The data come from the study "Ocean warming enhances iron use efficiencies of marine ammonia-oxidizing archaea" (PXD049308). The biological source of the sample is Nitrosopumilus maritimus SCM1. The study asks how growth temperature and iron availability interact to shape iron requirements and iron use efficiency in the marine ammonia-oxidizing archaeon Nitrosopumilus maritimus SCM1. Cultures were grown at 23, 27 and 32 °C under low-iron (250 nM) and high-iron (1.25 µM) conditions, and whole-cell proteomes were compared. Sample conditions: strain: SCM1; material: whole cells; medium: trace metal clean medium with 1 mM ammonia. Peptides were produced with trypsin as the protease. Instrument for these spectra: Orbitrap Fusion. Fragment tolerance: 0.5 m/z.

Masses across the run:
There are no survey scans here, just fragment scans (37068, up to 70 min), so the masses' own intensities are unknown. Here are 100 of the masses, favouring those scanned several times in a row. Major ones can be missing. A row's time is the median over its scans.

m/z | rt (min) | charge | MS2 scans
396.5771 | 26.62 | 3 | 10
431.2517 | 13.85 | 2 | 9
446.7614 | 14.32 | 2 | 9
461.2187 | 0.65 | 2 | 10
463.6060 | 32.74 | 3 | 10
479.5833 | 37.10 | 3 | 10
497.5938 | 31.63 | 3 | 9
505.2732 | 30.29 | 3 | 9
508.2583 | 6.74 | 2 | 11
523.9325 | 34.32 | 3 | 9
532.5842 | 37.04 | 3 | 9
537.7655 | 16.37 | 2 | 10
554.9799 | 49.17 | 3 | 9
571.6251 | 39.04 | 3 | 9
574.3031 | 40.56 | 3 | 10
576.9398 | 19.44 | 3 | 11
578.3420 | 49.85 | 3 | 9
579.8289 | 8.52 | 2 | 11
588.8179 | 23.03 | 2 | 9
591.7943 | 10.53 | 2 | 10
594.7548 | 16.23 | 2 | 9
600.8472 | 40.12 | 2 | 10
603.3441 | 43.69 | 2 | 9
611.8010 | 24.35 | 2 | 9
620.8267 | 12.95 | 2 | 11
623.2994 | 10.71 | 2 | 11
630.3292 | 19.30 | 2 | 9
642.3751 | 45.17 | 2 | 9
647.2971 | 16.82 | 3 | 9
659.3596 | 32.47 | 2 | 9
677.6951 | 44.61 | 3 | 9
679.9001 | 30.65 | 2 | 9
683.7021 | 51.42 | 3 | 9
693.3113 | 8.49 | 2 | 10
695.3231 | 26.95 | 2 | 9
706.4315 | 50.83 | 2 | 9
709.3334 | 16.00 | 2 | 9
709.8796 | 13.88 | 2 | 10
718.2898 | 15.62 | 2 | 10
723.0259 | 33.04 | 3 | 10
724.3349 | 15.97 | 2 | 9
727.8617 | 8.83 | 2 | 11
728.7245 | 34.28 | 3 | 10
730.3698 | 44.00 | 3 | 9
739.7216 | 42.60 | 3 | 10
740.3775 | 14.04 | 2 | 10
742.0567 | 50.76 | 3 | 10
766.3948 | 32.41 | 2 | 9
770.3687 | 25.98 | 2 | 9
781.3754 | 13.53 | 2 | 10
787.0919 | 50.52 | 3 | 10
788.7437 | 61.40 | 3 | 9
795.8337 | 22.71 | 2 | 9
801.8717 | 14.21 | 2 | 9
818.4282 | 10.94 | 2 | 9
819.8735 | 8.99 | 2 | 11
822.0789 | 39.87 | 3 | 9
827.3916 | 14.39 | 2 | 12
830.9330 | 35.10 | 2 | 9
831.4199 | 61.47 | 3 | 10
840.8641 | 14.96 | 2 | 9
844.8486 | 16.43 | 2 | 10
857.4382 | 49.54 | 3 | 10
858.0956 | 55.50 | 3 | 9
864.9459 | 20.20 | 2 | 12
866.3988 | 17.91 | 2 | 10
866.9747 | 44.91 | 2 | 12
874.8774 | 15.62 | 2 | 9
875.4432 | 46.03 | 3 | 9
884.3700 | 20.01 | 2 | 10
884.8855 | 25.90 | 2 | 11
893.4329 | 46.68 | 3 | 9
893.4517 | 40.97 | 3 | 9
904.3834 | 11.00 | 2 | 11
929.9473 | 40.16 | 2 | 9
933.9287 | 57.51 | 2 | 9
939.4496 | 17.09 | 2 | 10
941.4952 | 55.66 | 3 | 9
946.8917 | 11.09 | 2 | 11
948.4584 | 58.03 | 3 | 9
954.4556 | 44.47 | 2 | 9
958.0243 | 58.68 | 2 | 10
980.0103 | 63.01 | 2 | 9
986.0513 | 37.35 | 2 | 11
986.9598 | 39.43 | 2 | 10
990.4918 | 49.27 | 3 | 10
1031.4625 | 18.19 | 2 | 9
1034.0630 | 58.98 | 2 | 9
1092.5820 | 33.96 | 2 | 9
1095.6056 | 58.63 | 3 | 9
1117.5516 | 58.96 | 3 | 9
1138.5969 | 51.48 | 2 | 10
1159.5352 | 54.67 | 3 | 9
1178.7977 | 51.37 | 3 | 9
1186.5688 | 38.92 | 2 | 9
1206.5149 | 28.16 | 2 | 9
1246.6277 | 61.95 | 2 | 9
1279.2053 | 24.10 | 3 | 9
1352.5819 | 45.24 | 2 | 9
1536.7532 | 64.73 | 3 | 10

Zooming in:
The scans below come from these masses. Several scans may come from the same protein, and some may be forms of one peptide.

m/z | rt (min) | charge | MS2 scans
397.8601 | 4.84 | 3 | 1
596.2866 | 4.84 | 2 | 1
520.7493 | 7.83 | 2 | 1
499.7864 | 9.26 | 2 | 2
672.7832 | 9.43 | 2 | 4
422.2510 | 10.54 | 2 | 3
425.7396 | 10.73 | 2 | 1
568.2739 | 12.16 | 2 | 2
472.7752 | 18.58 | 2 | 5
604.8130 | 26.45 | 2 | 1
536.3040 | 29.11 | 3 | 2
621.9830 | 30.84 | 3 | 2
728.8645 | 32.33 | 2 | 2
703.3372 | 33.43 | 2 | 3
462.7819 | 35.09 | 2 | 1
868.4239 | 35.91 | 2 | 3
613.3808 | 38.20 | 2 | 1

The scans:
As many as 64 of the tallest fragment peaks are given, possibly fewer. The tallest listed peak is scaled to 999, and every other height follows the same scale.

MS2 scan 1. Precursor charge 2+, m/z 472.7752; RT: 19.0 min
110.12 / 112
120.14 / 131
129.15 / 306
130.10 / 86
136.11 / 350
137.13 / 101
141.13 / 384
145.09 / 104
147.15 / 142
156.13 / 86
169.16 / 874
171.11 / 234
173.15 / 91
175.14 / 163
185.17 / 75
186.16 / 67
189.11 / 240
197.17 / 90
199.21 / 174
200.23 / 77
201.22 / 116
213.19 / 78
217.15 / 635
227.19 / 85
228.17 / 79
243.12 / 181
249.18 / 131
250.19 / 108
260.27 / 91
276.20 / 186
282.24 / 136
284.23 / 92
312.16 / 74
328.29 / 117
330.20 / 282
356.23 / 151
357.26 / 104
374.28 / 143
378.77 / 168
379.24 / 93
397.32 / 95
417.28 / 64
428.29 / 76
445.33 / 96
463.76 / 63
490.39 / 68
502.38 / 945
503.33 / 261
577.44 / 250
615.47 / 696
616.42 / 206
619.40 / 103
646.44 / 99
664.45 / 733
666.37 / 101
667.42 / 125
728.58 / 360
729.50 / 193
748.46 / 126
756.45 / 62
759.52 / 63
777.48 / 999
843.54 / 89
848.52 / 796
Peak assignments:
mz,ion
129.15,y1-H2O
147.15,y1
189.11,a2
199.21,b2-H2O
217.15,b2
260.27,y2
312.16,b3-H2O
330.20,b3
374.28,y3
428.29,y4-NH3
445.33,y4
463.76,precursor-H2O 2+
502.38,y5
503.33,y5 isotope
615.47,y6
616.42,y6 isotope
667.42,b7-H2O
728.58,y7
729.50,y7 isotope
843.54,y8
Proposed sequence: TDLIGANLK
Match confidence: firm, 99%
Protein: GTPase (Nmar_0042, A9A533)

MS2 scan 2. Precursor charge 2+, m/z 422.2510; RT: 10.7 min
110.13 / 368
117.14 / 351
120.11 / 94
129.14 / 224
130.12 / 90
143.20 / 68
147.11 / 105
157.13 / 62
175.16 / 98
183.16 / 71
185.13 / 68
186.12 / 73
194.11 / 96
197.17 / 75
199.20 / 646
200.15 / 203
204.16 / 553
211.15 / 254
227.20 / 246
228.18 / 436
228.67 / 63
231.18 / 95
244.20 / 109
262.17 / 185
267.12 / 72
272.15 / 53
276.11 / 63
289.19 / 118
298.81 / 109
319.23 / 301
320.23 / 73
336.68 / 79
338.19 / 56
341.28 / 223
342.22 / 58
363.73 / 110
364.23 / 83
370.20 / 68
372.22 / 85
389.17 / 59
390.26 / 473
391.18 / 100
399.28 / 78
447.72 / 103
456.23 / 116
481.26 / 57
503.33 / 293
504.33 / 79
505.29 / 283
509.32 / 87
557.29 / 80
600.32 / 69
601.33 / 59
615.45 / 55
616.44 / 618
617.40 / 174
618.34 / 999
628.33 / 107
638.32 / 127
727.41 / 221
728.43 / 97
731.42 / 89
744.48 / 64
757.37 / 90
Peak assignments:
mz,ion
129.14,y1-H2O
147.11,y1
186.12,y2-H2O
204.16,y2
211.15,b2-NH3
228.18,b2
319.23,y3
341.28,b3
372.22,y4-H2O
390.26,y4
391.18,y4 isotope
503.33,y5
504.33,y5 isotope
616.44,y6
617.40,y6 isotope
727.41,y7-NH3
728.43,y7-NH3 isotope
744.48,y7
Proposed sequence: VQLIADGK
Match confidence: firm, 99%
Protein: Zn-dependent hydrolase of the beta-lactamase fold-like protein (Nmar_0163, A9A1T8)

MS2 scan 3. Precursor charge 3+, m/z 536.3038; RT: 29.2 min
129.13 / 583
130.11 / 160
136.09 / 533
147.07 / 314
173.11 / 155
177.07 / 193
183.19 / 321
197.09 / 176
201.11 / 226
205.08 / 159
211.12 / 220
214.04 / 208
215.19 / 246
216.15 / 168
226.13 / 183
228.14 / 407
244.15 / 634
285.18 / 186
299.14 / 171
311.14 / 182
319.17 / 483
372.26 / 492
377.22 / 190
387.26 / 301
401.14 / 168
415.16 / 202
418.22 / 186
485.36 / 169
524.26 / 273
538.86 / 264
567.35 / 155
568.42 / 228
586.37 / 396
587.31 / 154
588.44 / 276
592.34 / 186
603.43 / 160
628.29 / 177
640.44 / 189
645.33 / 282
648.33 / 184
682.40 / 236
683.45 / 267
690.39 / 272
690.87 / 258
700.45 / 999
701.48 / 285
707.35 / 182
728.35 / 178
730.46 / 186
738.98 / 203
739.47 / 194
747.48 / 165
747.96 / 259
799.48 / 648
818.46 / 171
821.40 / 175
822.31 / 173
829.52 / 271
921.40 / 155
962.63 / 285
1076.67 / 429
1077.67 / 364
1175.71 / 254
Peak assignments:
mz,ion
129.13,y1-H2O
136.09,imm. Y
147.07,y1
211.12,b2-NH3
226.13,y2-H2O
228.14,b2
244.15,y2
285.18,b3
372.26,y3
415.16,b4-NH3
485.36,y4
538.86,y9 2+
568.42,y5-H2O
586.37,y5
587.31,y5 isotope
588.44,y10 2+
628.29,b6-NH3
645.33,b6
682.40,b12 2+ or y6-H2O
683.45,y6-NH3
690.39,y12 2+
700.45,y6
701.48,y6 isotope
747.48,y13 2+
799.48,y7
962.63,y8
1076.67,y9
1077.67,y9 isotope
1175.71,y10
Proposed sequence: INGFVNYVNTIKPK
Match confidence: firm, 99%
Protein: Zn-dependent hydrolase of the beta-lactamase fold-like protein (Nmar_0163, A9A1T8)

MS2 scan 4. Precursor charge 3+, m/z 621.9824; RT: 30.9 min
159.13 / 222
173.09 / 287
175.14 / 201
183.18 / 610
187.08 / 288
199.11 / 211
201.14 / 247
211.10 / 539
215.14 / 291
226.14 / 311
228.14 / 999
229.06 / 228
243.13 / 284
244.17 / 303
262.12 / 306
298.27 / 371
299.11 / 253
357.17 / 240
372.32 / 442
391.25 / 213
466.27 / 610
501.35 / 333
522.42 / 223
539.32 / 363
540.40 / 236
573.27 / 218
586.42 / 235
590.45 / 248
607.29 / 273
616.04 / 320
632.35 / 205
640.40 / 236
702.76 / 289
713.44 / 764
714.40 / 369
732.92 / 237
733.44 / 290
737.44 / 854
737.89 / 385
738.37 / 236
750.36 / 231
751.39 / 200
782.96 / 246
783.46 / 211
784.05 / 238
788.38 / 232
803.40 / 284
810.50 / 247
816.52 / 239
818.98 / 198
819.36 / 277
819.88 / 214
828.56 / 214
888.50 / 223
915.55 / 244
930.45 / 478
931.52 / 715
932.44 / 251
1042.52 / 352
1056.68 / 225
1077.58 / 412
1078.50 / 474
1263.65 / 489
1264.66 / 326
Peak assignments:
mz,ion
211.10,b2-NH3
228.14,b2
372.32,y3
391.25,b3
501.35,y4
539.32,y9 2+
632.35,y11 2+
713.44,y6
714.40,y6 isotope
737.44,y13 2+
819.36,y14 2+
930.45,y8
1077.58,y9
1263.65,y11
1264.66,y11 isotope
Proposed sequence: LNYPISVFGC[Carbamidomethyl]PDEPKK
Match confidence: firm, 99%
Protein: Zn-dependent hydrolase of the beta-lactamase fold-like protein (Nmar_0163, A9A1T8)

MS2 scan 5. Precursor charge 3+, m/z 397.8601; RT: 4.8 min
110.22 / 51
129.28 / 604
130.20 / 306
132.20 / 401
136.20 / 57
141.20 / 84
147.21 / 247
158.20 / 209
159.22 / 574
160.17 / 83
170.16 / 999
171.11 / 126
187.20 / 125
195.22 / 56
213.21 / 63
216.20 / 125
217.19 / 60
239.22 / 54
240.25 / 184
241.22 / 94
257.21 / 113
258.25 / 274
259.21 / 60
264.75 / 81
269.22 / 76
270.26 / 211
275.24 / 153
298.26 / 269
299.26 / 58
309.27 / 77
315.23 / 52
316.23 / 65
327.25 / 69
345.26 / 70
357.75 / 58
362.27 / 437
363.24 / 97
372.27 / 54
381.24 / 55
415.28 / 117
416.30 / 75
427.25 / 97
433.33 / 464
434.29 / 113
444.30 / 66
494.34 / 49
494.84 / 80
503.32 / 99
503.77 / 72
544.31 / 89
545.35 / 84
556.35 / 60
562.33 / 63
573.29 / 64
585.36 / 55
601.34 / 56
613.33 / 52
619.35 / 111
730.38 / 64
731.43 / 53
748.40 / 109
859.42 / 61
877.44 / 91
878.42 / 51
Peak assignments:
mz,ion
147.21,y1
158.20,b2 2+
159.22,imm. W
257.21,y2-H2O
258.25,y2-NH3
275.24,y2
298.26,b2-NH3
315.23,b2
345.26,y3-NH3
362.27,y3
363.24,y3 isotope
415.28,y4-H2O
427.25,b3-NH3
433.33,y4
434.29,y4 isotope
444.30,b3
494.34,y9-H2O 2+
503.32,y9 2+
544.31,y5-H2O
556.35,b4-NH3
562.33,y5
573.29,b4
601.34,y6-H2O
613.33,b5-NH3
619.35,y6
730.38,y7-H2O
748.40,y7
859.42,y8-H2O
877.44,y8
878.42,y8 isotope
Proposed sequence: WKEEGEASQK
Match confidence: firm, 99%
Protein: Zn-dependent hydrolase of the beta-lactamase fold-like protein (Nmar_0163, A9A1T8)

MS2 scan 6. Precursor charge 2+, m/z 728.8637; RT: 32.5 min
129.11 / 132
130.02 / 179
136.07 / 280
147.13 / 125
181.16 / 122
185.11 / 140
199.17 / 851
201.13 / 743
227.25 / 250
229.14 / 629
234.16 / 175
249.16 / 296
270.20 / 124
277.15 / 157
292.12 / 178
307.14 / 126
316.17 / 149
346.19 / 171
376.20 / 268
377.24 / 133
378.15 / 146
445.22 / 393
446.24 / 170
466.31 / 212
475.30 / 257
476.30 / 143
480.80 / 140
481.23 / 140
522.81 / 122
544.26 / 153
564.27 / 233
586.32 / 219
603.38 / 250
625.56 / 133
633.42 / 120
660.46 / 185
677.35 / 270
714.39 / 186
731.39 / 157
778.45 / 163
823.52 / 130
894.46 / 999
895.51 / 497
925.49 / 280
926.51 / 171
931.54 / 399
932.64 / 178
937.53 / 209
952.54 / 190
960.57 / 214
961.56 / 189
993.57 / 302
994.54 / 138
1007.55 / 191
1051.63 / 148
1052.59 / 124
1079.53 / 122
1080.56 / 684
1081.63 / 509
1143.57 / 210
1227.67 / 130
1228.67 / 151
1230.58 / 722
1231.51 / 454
Peak assignments:
mz,ion
129.11,y1-H2O
147.13,y1
199.17,a2
227.25,b2
564.27,y4
677.35,y5
778.45,y6
925.49,y7
926.51,y7 isotope
1143.57,y9
1230.58,y10
1231.51,y10 isotope
Proposed sequence: IISSMFTLC[Carbamidomethyl]EQK
Match confidence: firm, 98%
Protein: Uncharacterized protein (Nmar_0290, A9A402)

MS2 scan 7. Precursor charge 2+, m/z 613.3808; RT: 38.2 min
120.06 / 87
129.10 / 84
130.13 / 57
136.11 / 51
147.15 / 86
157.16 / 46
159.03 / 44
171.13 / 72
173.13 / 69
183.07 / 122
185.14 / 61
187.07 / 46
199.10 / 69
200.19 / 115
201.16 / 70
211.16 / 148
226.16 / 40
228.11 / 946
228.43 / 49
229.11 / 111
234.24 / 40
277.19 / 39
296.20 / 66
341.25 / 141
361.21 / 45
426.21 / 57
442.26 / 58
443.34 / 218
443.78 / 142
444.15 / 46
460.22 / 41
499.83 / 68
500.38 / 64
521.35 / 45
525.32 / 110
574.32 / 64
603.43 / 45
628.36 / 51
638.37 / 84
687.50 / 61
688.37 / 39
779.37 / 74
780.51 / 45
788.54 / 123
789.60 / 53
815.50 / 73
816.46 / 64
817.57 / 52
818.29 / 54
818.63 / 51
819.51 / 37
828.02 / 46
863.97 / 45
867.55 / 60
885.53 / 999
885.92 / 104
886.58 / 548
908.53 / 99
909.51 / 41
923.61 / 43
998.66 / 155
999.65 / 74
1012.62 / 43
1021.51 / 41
Peak assignments:
mz,ion
129.10,y1-H2O
147.15,y1
200.19,a2
211.16,b2-NH3
228.11,b2
341.25,b3
361.21,y3
442.26,y4-H2O
443.34,y4-NH3 or y8 2+
460.22,y4
499.83,y9 2+
521.35,b5-H2O
574.32,y5
687.50,y6
788.54,y7
789.60,y7 isotope
867.55,y8-H2O
885.53,y8
998.66,y9
999.65,y9 isotope
Proposed sequence: LNLPTINVLTK
Match confidence: firm, 99%
Protein: GTPase (Nmar_0042, A9A533)

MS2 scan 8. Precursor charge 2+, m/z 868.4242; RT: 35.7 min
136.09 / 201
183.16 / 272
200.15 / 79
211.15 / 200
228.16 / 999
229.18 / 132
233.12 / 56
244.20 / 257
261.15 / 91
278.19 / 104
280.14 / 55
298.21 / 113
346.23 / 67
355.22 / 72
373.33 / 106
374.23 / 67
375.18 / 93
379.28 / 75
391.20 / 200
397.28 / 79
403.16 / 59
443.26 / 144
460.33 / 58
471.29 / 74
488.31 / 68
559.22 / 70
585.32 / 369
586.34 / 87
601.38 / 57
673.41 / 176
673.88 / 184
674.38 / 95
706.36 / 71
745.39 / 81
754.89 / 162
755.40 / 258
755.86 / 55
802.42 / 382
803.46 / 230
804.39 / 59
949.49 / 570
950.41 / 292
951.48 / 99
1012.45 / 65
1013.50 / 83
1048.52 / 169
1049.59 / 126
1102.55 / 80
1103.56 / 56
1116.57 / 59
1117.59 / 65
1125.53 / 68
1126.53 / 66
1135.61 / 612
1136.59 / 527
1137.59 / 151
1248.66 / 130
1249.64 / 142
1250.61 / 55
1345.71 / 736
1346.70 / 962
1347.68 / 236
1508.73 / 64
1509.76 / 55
Against scan 4, the neutral mass is about 128.09 Da lighter. Shared peaks include scan 4's b2 and b3. Shifted by that mass: that scan's y3 to 244.20 (y2 here), y4 to 373.33 (y3 here), y6 to 585.32 (y5 here), y8 to 802.42 (y7 here), y9 to 949.49 (y8 here).
Peak assignments:
mz,ion
136.09,imm. Y
200.15,a2
211.15,b2-NH3
228.16,b2
244.20,y2
355.22,y3-H2O
373.33,y3
391.20,b3
460.33,a4
585.32,y5
586.34,y5 isotope
601.38,b5
673.41,y12 2+
745.39,y6
754.89,y13 2+
802.42,y7
803.46,y7 isotope
949.49,y8
950.41,y8 isotope
1048.52,y9
1049.59,y9 isotope
1117.59,y10-H2O
1135.61,y10
1136.59,y10 isotope
1248.66,y11 or b11
1345.71,y12
1346.70,b12-NH3
1347.68,b12-NH3 isotope
1508.73,y13
1509.76,y13 isotope
Proposed sequence: LNYPISVFGC[Carbamidomethyl]PDEPK
Match confidence: firm, 99%
Protein: Zn-dependent hydrolase of the beta-lactamase fold-like protein (Nmar_0163, A9A1T8)

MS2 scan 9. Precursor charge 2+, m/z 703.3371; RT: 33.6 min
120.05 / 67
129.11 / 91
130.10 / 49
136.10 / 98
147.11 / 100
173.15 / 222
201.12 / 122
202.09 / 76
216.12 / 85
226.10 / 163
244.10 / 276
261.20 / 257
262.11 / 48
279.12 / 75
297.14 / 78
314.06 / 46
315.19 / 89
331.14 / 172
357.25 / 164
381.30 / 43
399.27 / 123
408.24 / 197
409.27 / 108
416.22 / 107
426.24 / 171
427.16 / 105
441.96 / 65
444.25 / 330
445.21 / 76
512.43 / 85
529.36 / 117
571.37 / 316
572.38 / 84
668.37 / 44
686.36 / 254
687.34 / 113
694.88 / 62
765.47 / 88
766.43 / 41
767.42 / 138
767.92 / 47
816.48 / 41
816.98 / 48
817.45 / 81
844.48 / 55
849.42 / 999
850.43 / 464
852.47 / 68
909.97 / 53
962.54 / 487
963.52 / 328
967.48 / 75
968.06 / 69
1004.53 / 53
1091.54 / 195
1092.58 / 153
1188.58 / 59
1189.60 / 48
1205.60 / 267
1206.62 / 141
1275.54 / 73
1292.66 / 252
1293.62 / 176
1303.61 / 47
Peak assignments:
mz,ion
120.05,imm. F
129.11,y1-H2O
136.10,imm. Y
147.11,y1
173.15,a2
201.12,b2
244.10,y2-NH3
261.20,y2
297.14,b3-H2O
315.19,b3
408.24,y3
416.22,a4
426.24,b4-H2O
444.25,b4
445.21,b4 isotope
529.36,a5
571.37,y4
572.38,y4 isotope
668.37,y5-H2O
686.36,y5
687.34,y5 isotope
817.45,b7-H2O
849.42,y6
850.43,y6 isotope
962.54,y7
963.52,y7 isotope
1091.54,y8
1092.58,y8 isotope
1188.58,y9-NH3
1189.60,y9-NH3 isotope
1205.60,y9
1206.62,y9 isotope
1275.54,y10-NH3
1292.66,y10
1293.62,y10 isotope
Proposed sequence: LSNEIYDYFNK
Match confidence: firm, 99%
Protein: Zn-dependent hydrolase of the beta-lactamase fold-like protein (Nmar_0163, A9A1T8)

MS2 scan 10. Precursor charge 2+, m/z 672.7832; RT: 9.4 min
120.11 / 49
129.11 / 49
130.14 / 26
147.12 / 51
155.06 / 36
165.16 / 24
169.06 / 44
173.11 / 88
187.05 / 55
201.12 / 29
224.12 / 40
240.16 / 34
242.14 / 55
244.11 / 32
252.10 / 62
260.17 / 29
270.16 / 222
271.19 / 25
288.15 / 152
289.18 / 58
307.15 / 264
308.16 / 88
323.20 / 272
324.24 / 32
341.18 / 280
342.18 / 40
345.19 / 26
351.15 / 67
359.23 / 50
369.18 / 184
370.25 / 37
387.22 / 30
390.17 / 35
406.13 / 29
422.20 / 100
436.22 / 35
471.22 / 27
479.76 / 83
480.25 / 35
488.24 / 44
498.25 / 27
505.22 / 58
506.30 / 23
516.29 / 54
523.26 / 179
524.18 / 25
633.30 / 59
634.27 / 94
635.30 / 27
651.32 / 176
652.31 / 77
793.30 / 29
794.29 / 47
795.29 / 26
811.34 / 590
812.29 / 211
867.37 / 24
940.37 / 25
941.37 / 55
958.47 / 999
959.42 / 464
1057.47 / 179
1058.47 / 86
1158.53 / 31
Peak assignments:
mz,ion
120.11,imm. F
129.11,y1-H2O
147.12,y1
169.06,b2-H2O
187.05,b2
260.17,a3
270.16,b3-H2O
288.15,b3
307.15,y2
359.23,a4
369.18,b4-H2O
370.25,b4-H2O isotope
387.22,b4
422.20,y3
479.76,y7 2+
505.22,y4-H2O
516.29,b5-H2O
523.26,y4
524.18,y4 isotope
633.30,y5-H2O
634.27,y5-NH3
635.30,y5-NH3 isotope
651.32,y5
652.31,y5 isotope
793.30,y6-H2O
811.34,y6
812.29,y6 isotope
940.37,y7-H2O
941.37,y7-NH3
958.47,y7
959.42,y7 isotope
1057.47,y8
1058.47,y8 isotope
1158.53,y9
Proposed sequence: EGTVFC[Carbamidomethyl]QTDC[Carbamidomethyl]K
Match confidence: firm, 99%
Protein: Zn-dependent hydrolase of the beta-lactamase fold-like protein (Nmar_0163, A9A1T8)

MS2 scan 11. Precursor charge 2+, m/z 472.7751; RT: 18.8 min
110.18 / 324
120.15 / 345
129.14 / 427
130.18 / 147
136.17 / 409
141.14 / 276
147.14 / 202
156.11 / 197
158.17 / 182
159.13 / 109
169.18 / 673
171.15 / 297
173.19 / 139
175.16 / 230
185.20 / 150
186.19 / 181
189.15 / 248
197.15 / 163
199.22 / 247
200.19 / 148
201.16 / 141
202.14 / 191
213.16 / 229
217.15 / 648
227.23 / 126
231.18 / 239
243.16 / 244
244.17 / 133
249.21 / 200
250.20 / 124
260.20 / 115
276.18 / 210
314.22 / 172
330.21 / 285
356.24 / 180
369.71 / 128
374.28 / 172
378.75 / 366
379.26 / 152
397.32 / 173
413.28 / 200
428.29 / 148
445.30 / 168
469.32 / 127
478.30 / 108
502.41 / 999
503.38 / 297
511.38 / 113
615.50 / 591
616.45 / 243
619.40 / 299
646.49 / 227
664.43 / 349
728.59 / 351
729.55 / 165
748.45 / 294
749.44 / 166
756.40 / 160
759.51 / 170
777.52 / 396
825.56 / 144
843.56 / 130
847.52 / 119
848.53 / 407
Same precursor as scan 1 and at about the same time. Recurring here: that scan's y1, y2, y3, y4, y5, y6, y7 and y8.
Peak assignments:
mz,ion
129.14,y1-H2O
147.14,y1
189.15,a2
199.22,b2-H2O
217.15,b2
260.20,y2
330.21,b3
374.28,y3
445.30,y4
502.41,y5
503.38,y5 isotope
615.50,y6
616.45,y6 isotope
728.59,y7
729.55,y7 isotope
825.56,y8-H2O
843.56,y8
Proposed sequence: TDLIGANLK
Match confidence: firm, 99%
Protein: GTPase (Nmar_0042, A9A533)

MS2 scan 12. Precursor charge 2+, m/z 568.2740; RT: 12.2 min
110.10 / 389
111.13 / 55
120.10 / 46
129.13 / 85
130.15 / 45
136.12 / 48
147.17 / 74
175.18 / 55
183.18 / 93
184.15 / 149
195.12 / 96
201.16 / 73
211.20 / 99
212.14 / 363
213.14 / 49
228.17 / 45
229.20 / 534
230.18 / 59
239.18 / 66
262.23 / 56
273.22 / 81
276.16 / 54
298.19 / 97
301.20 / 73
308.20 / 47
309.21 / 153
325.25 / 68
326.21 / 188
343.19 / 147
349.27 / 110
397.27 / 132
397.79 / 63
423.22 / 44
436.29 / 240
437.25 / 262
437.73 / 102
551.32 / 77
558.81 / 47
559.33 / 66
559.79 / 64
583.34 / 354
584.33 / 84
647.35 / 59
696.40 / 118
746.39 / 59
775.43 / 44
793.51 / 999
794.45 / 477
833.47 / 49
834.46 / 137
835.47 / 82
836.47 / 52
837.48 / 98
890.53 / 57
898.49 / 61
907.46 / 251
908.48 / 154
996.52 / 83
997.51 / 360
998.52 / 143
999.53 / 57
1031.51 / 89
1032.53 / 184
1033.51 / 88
Peak assignments:
mz,ion
120.10,imm. F
129.13,y1-H2O
147.17,y1
201.16,a2
211.20,b2-H2O
212.14,b2-NH3
229.20,b2
262.23,y2
325.25,b3-H2O
326.21,b3-NH3
343.19,b3
349.27,y3
397.27,y7 2+
423.22,b4-NH3
436.29,y4
559.33,precursor-H2O 2+
583.34,y5
584.33,y5 isotope
696.40,y6
775.43,y7-H2O
793.51,y7
794.45,y7 isotope
890.53,y8-NH3
907.46,y8
908.48,y8 isotope
Proposed sequence: NNNPIFSSDK
Match confidence: firm, 99%
Protein: Zn-dependent hydrolase of the beta-lactamase fold-like protein (Nmar_0163, A9A1T8)

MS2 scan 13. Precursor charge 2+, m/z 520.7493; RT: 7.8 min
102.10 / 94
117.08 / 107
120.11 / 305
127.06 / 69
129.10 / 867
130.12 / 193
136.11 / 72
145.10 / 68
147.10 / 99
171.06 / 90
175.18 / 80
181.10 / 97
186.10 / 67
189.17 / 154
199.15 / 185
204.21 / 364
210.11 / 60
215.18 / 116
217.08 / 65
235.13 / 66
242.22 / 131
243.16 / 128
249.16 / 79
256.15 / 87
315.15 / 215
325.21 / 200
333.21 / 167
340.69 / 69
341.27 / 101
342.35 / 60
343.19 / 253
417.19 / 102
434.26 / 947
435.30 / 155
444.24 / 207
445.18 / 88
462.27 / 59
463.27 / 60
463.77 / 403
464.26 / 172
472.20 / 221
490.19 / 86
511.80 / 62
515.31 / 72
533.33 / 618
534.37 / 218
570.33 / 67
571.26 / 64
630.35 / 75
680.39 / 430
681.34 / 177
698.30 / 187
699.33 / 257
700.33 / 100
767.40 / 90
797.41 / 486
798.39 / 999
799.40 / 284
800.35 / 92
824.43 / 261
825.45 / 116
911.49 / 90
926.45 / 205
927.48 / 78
Peak assignments:
mz,ion
102.10,a1
120.11,imm. F
129.10,y1-H2O
147.10,y1
186.10,y2-H2O
189.17,a2
199.15,b2-H2O
204.21,y2
217.08,b2
256.15,b3-H2O
315.15,y3-H2O
333.21,y3
340.69,y6 2+
343.19,b4-H2O
417.19,y4-NH3
434.26,y4
435.30,y4 isotope
490.19,b5-H2O
511.80,precursor-H2O 2+
515.31,y5-H2O
533.33,y5
534.37,y5 isotope
680.39,y6
681.34,y6 isotope
767.40,y7
824.43,y8
825.45,y8 isotope
911.49,y9
Proposed sequence: ESGSFVTEGK
Match confidence: firm, 99%
Protein: Zn-dependent hydrolase of the beta-lactamase fold-like protein (Nmar_0163, A9A1T8)

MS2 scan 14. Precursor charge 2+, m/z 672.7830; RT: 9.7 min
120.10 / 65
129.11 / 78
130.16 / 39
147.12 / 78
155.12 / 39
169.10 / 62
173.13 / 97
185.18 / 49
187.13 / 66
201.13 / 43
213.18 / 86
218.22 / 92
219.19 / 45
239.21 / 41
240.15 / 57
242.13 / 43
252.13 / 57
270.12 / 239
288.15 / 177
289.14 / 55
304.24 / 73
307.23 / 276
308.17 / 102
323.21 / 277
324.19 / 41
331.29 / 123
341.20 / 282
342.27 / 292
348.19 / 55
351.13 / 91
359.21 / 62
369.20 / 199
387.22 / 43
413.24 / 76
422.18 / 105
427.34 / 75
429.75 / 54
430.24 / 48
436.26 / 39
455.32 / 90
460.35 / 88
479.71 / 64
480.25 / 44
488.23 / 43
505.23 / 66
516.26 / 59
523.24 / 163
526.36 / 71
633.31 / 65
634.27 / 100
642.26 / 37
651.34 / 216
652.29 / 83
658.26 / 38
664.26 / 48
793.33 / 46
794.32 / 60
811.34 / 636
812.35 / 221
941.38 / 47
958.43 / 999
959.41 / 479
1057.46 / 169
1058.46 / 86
The same precursor as scan 10 and at about the same time. Recurring here: scan 10's y2, y3, y4, y5, y6, y7, y7 2+ and y8.
Peak assignments:
mz,ion
120.10,imm. F
129.11,y1-H2O
147.12,y1
169.10,b2-H2O
187.13,b2
270.12,b3-H2O
288.15,b3
307.23,y2
359.21,a4
369.20,b4-H2O
387.22,b4
422.18,y3
479.71,y7 2+
505.23,y4-H2O
516.26,b5-H2O
523.24,y4
633.31,y5-H2O
634.27,y5-NH3
651.34,y5
652.29,y5 isotope
793.33,y6-H2O
811.34,y6
812.35,y6 isotope
941.38,y7-NH3
958.43,y7
959.41,y7 isotope
1057.46,y8
1058.46,y8 isotope
Proposed sequence: EGTVFC[Carbamidomethyl]QTDC[Carbamidomethyl]K
Match confidence: firm, 99%
Protein: Zn-dependent hydrolase of the beta-lactamase fold-like protein (Nmar_0163, A9A1T8)

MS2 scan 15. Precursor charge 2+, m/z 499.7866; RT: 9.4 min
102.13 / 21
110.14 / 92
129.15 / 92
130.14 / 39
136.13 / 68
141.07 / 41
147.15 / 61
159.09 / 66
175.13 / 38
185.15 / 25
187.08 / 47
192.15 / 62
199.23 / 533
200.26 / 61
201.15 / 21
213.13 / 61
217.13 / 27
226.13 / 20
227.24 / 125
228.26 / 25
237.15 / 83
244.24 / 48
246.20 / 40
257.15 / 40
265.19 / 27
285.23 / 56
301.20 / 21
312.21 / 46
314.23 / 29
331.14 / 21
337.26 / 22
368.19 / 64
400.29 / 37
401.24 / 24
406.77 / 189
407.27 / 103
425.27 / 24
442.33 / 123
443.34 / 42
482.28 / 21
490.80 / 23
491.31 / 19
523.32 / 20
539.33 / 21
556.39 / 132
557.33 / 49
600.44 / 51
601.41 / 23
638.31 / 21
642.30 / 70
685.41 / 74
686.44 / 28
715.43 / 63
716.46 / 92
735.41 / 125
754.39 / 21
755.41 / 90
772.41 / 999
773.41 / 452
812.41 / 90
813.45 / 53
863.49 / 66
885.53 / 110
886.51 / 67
Peak assignments:
mz,ion
175.13,y1
199.23,a2
227.24,b2
246.20,y2
314.23,b3
442.33,y4
556.39,y5
685.41,y6
686.44,y6 isotope
735.41,b7-H2O
754.39,y7-H2O
755.41,y7-NH3
772.41,y7
773.41,y7 isotope
885.53,y8
886.51,y8 isotope
Proposed sequence: IISENPVAR
Match confidence: firm, 99%
Protein: Zn-dependent hydrolase of the beta-lactamase fold-like protein (Nmar_0163, A9A1T8)

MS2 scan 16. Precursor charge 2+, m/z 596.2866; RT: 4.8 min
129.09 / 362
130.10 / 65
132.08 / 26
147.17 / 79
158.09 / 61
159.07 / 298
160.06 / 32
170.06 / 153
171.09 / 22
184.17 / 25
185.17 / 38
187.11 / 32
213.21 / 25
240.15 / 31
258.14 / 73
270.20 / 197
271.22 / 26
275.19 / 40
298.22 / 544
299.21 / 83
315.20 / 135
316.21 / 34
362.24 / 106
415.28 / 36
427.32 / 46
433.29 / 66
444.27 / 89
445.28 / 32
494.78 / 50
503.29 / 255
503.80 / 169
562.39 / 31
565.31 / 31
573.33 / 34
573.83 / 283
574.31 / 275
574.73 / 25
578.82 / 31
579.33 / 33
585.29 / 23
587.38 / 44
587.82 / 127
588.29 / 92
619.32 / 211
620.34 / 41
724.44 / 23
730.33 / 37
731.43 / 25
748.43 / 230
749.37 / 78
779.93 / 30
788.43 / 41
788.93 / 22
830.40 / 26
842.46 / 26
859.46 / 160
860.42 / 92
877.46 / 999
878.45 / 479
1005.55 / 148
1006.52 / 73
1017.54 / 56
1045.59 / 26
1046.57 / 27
Same neutral mass as scan 5, in a different charge state and at about the same time. The peaks in common include scan 5's y2, y3, y4, y5, y6, y7, y8 and y9 2+.
Peak assignments:
mz,ion
129.09,y1-H2O
147.17,y1
258.14,y2-NH3
275.19,y2
298.22,b2-NH3
315.20,b2
362.24,y3
415.28,y4-H2O
427.32,b3-NH3
433.29,y4
444.27,b3
445.28,b3 isotope
503.29,y9 2+
562.39,y5
573.33,b4
587.38,precursor-H2O 2+
619.32,y6
620.34,y6 isotope
730.33,y7-H2O
748.43,y7
749.37,y7 isotope
830.40,b7
859.46,y8-H2O
877.46,y8
878.45,y8 isotope
1005.55,y9
1006.52,y9 isotope
1017.54,a9
1045.59,b9
Proposed sequence: WKEEGEASQK
Match confidence: firm, 99%
Protein: Zn-dependent hydrolase of the beta-lactamase fold-like protein (Nmar_0163, A9A1T8)

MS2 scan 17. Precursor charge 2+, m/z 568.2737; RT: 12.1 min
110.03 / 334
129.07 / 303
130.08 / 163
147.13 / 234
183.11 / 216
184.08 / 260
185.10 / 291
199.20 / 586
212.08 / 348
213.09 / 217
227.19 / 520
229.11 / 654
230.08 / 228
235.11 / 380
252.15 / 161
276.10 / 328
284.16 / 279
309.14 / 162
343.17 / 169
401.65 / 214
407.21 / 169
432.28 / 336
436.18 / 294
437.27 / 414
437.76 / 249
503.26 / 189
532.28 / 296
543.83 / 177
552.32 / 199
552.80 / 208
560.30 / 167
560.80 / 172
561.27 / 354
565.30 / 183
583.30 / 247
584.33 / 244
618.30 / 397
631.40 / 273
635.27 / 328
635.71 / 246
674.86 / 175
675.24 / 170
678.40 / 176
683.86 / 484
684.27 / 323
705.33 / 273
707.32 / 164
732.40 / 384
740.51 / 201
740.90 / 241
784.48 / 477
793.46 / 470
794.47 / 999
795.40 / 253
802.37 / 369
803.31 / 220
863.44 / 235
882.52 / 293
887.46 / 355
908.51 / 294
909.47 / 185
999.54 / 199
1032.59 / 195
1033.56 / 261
Same precursor as scan 12 and at about the same time. Shared peaks include that scan's b2, b3, y1, y4, y5 and y7.
Peak assignments:
mz,ion
129.07,y1-H2O
147.13,y1
212.08,b2-NH3
229.11,b2
343.17,b3
436.18,y4
565.30,y5-H2O
583.30,y5
678.40,y6-H2O
793.46,y7
Proposed sequence: NNNPIFSSDK
Match confidence: good, 90%
Protein: Zn-dependent hydrolase of the beta-lactamase fold-like protein (Nmar_0163, A9A1T8)

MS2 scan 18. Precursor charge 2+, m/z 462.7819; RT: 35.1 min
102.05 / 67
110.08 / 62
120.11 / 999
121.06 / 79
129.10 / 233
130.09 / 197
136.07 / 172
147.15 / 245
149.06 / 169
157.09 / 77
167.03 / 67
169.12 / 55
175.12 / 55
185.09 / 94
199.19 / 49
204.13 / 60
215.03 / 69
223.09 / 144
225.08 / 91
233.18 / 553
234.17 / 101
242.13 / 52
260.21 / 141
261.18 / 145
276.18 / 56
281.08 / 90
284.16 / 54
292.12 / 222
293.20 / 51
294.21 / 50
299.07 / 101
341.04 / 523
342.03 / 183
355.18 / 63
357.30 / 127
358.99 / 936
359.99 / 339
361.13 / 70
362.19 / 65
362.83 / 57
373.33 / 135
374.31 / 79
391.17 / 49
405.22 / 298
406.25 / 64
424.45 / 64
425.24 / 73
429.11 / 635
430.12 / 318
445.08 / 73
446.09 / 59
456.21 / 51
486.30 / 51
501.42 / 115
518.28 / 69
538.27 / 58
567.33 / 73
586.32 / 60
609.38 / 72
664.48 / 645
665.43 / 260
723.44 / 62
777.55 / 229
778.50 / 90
Peak assignments:
mz,ion
129.10,y1-H2O
136.07,imm. Y
147.15,y1
233.18,a2
260.21,y2
261.18,b2
373.33,y3
501.42,y4
664.48,y5
665.43,b5
777.55,y6
778.50,b6
Proposed sequence: FLYQLLK
Match confidence: firm, 99%
Protein: N-acetyltransferase domain-containing protein (Nmar_0133, A9A1R2)

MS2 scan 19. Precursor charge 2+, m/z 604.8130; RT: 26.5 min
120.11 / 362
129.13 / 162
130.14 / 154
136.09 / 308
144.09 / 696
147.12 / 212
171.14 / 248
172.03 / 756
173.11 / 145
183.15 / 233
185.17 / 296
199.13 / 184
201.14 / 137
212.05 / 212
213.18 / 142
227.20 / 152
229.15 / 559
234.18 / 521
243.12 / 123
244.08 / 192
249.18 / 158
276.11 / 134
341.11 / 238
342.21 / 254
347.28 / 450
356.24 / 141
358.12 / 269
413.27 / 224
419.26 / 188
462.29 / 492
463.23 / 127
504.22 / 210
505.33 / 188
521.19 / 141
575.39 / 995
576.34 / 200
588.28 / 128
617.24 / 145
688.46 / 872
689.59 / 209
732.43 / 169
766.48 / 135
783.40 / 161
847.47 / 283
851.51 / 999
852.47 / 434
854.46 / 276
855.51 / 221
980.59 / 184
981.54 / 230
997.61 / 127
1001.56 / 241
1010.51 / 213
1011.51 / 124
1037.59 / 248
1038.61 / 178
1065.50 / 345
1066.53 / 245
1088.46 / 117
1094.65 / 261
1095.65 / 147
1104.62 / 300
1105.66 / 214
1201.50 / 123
Peak assignments:
mz,ion
129.13,y1-H2O
136.09,imm. Y
144.09,a2
147.12,y1
172.03,b2
201.14,a3
212.05,b3-NH3
229.15,b3
234.18,y2
341.11,b4-NH3
347.28,y3
358.12,b4
462.29,y4
463.23,y4 isotope
504.22,b5-NH3
521.19,b5
575.39,y5
576.34,y5 isotope
617.24,b6-NH3
688.46,y6
689.59,y6 isotope
851.51,y7
852.47,y7 isotope
980.59,y8
1037.59,y9
1038.61,y9 isotope
1094.65,y10
1095.65,y10 isotope
Proposed sequence: NGGEYILDISK
Match confidence: firm, 99%
Protein: Zn-dependent hydrolase of the beta-lactamase fold-like protein (Nmar_0163, A9A1T8)

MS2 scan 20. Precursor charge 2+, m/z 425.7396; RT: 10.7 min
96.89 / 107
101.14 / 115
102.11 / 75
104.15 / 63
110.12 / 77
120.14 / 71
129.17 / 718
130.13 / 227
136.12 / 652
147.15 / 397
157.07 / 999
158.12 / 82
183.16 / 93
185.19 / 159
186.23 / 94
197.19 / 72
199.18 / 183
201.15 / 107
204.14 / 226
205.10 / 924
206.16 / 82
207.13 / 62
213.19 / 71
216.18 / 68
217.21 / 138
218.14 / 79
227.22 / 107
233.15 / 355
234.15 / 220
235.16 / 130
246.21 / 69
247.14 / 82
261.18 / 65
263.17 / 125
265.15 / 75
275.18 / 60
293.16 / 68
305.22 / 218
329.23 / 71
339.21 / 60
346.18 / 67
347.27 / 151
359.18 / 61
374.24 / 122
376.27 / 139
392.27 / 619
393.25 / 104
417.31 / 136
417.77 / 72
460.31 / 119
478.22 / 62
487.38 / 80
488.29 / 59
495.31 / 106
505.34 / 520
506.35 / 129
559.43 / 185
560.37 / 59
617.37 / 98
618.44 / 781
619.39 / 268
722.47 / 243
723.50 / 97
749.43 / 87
Peak assignments:
mz,ion
104.15,imm. M
129.17,y1-H2O
147.15,y1
204.14,y2
205.10,a2
233.15,b2
305.22,y3
329.23,b3-NH3
346.18,b3
374.24,y4-H2O
392.27,y4
393.25,y4 isotope
505.34,y5
506.35,y5 isotope
618.44,y6
619.39,y6 isotope
749.43,y7
Proposed sequence: TMIISTGK
Match confidence: firm, 99%
Protein: Uncharacterized protein (Nmar_0290, A9A402)

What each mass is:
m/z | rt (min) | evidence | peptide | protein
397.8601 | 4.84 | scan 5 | WKEEGEASQK | Zn-dependent hydrolase of the beta-lactamase fold-like protein (A9A1T8)
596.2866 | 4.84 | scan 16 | WKEEGEASQK | Zn-dependent hydrolase of the beta-lactamase fold-like protein (A9A1T8)
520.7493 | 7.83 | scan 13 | ESGSFVTEGK | Zn-dependent hydrolase of the beta-lactamase fold-like protein (A9A1T8)
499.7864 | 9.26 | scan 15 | IISENPVAR | Zn-dependent hydrolase of the beta-lactamase fold-like protein (A9A1T8)
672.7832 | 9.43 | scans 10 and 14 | EGTVFC[Carbamidomethyl]QTDC[Carbamidomethyl]K | Zn-dependent hydrolase of the beta-lactamase fold-like protein (A9A1T8)
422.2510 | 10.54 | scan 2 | VQLIADGK | Zn-dependent hydrolase of the beta-lactamase fold-like protein (A9A1T8)
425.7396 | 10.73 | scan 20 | TMIISTGK | Uncharacterized protein (A9A402)
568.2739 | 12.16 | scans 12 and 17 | NNNPIFSSDK | Zn-dependent hydrolase of the beta-lactamase fold-like protein (A9A1T8)
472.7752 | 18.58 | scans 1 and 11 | TDLIGANLK | GTPase (A9A533)
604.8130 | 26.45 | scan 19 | NGGEYILDISK | Zn-dependent hydrolase of the beta-lactamase fold-like protein (A9A1T8)
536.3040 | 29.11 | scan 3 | INGFVNYVNTIKPK | Zn-dependent hydrolase of the beta-lactamase fold-like protein (A9A1T8)
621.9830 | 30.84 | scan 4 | LNYPISVFGC[Carbamidomethyl]PDEPKK | Zn-dependent hydrolase of the beta-lactamase fold-like protein (A9A1T8)
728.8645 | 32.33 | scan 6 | IISSMFTLC[Carbamidomethyl]EQK | Uncharacterized protein (A9A402)
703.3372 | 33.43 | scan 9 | LSNEIYDYFNK | Zn-dependent hydrolase of the beta-lactamase fold-like protein (A9A1T8)
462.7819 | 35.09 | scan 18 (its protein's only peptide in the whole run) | FLYQLLK | N-acetyltransferase domain-containing protein (A9A1R2) (rests on one peptide)
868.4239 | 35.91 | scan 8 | LNYPISVFGC[Carbamidomethyl]PDEPK | Zn-dependent hydrolase of the beta-lactamase fold-like protein (A9A1T8)
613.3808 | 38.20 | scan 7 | LNLPTINVLTK | GTPase (A9A533)

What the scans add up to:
- Scans 1, 7 and 11: 2 peptides of GTPase (Nmar_0042, A9A533). These scans cover residues 159-178 of its 252 residues.
- Scans 2, 3, 4, 5, 8, 9, 10, 12, 13, 14, 15, 16, 17 and 19: 11 peptides of Zn-dependent hydrolase of the beta-lactamase fold-like protein (Nmar_0163, A9A1T8). These scans cover residues 139-149, 199-212, 231-246, 276-285, 304-333, 340-358 and 361-370 of its 440 residues.
- Scans 6 and 20: 2 peptides of Uncharacterized protein (Nmar_0290, A9A402). These scans cover residues 65-76 and 222-229 of its 360 residues.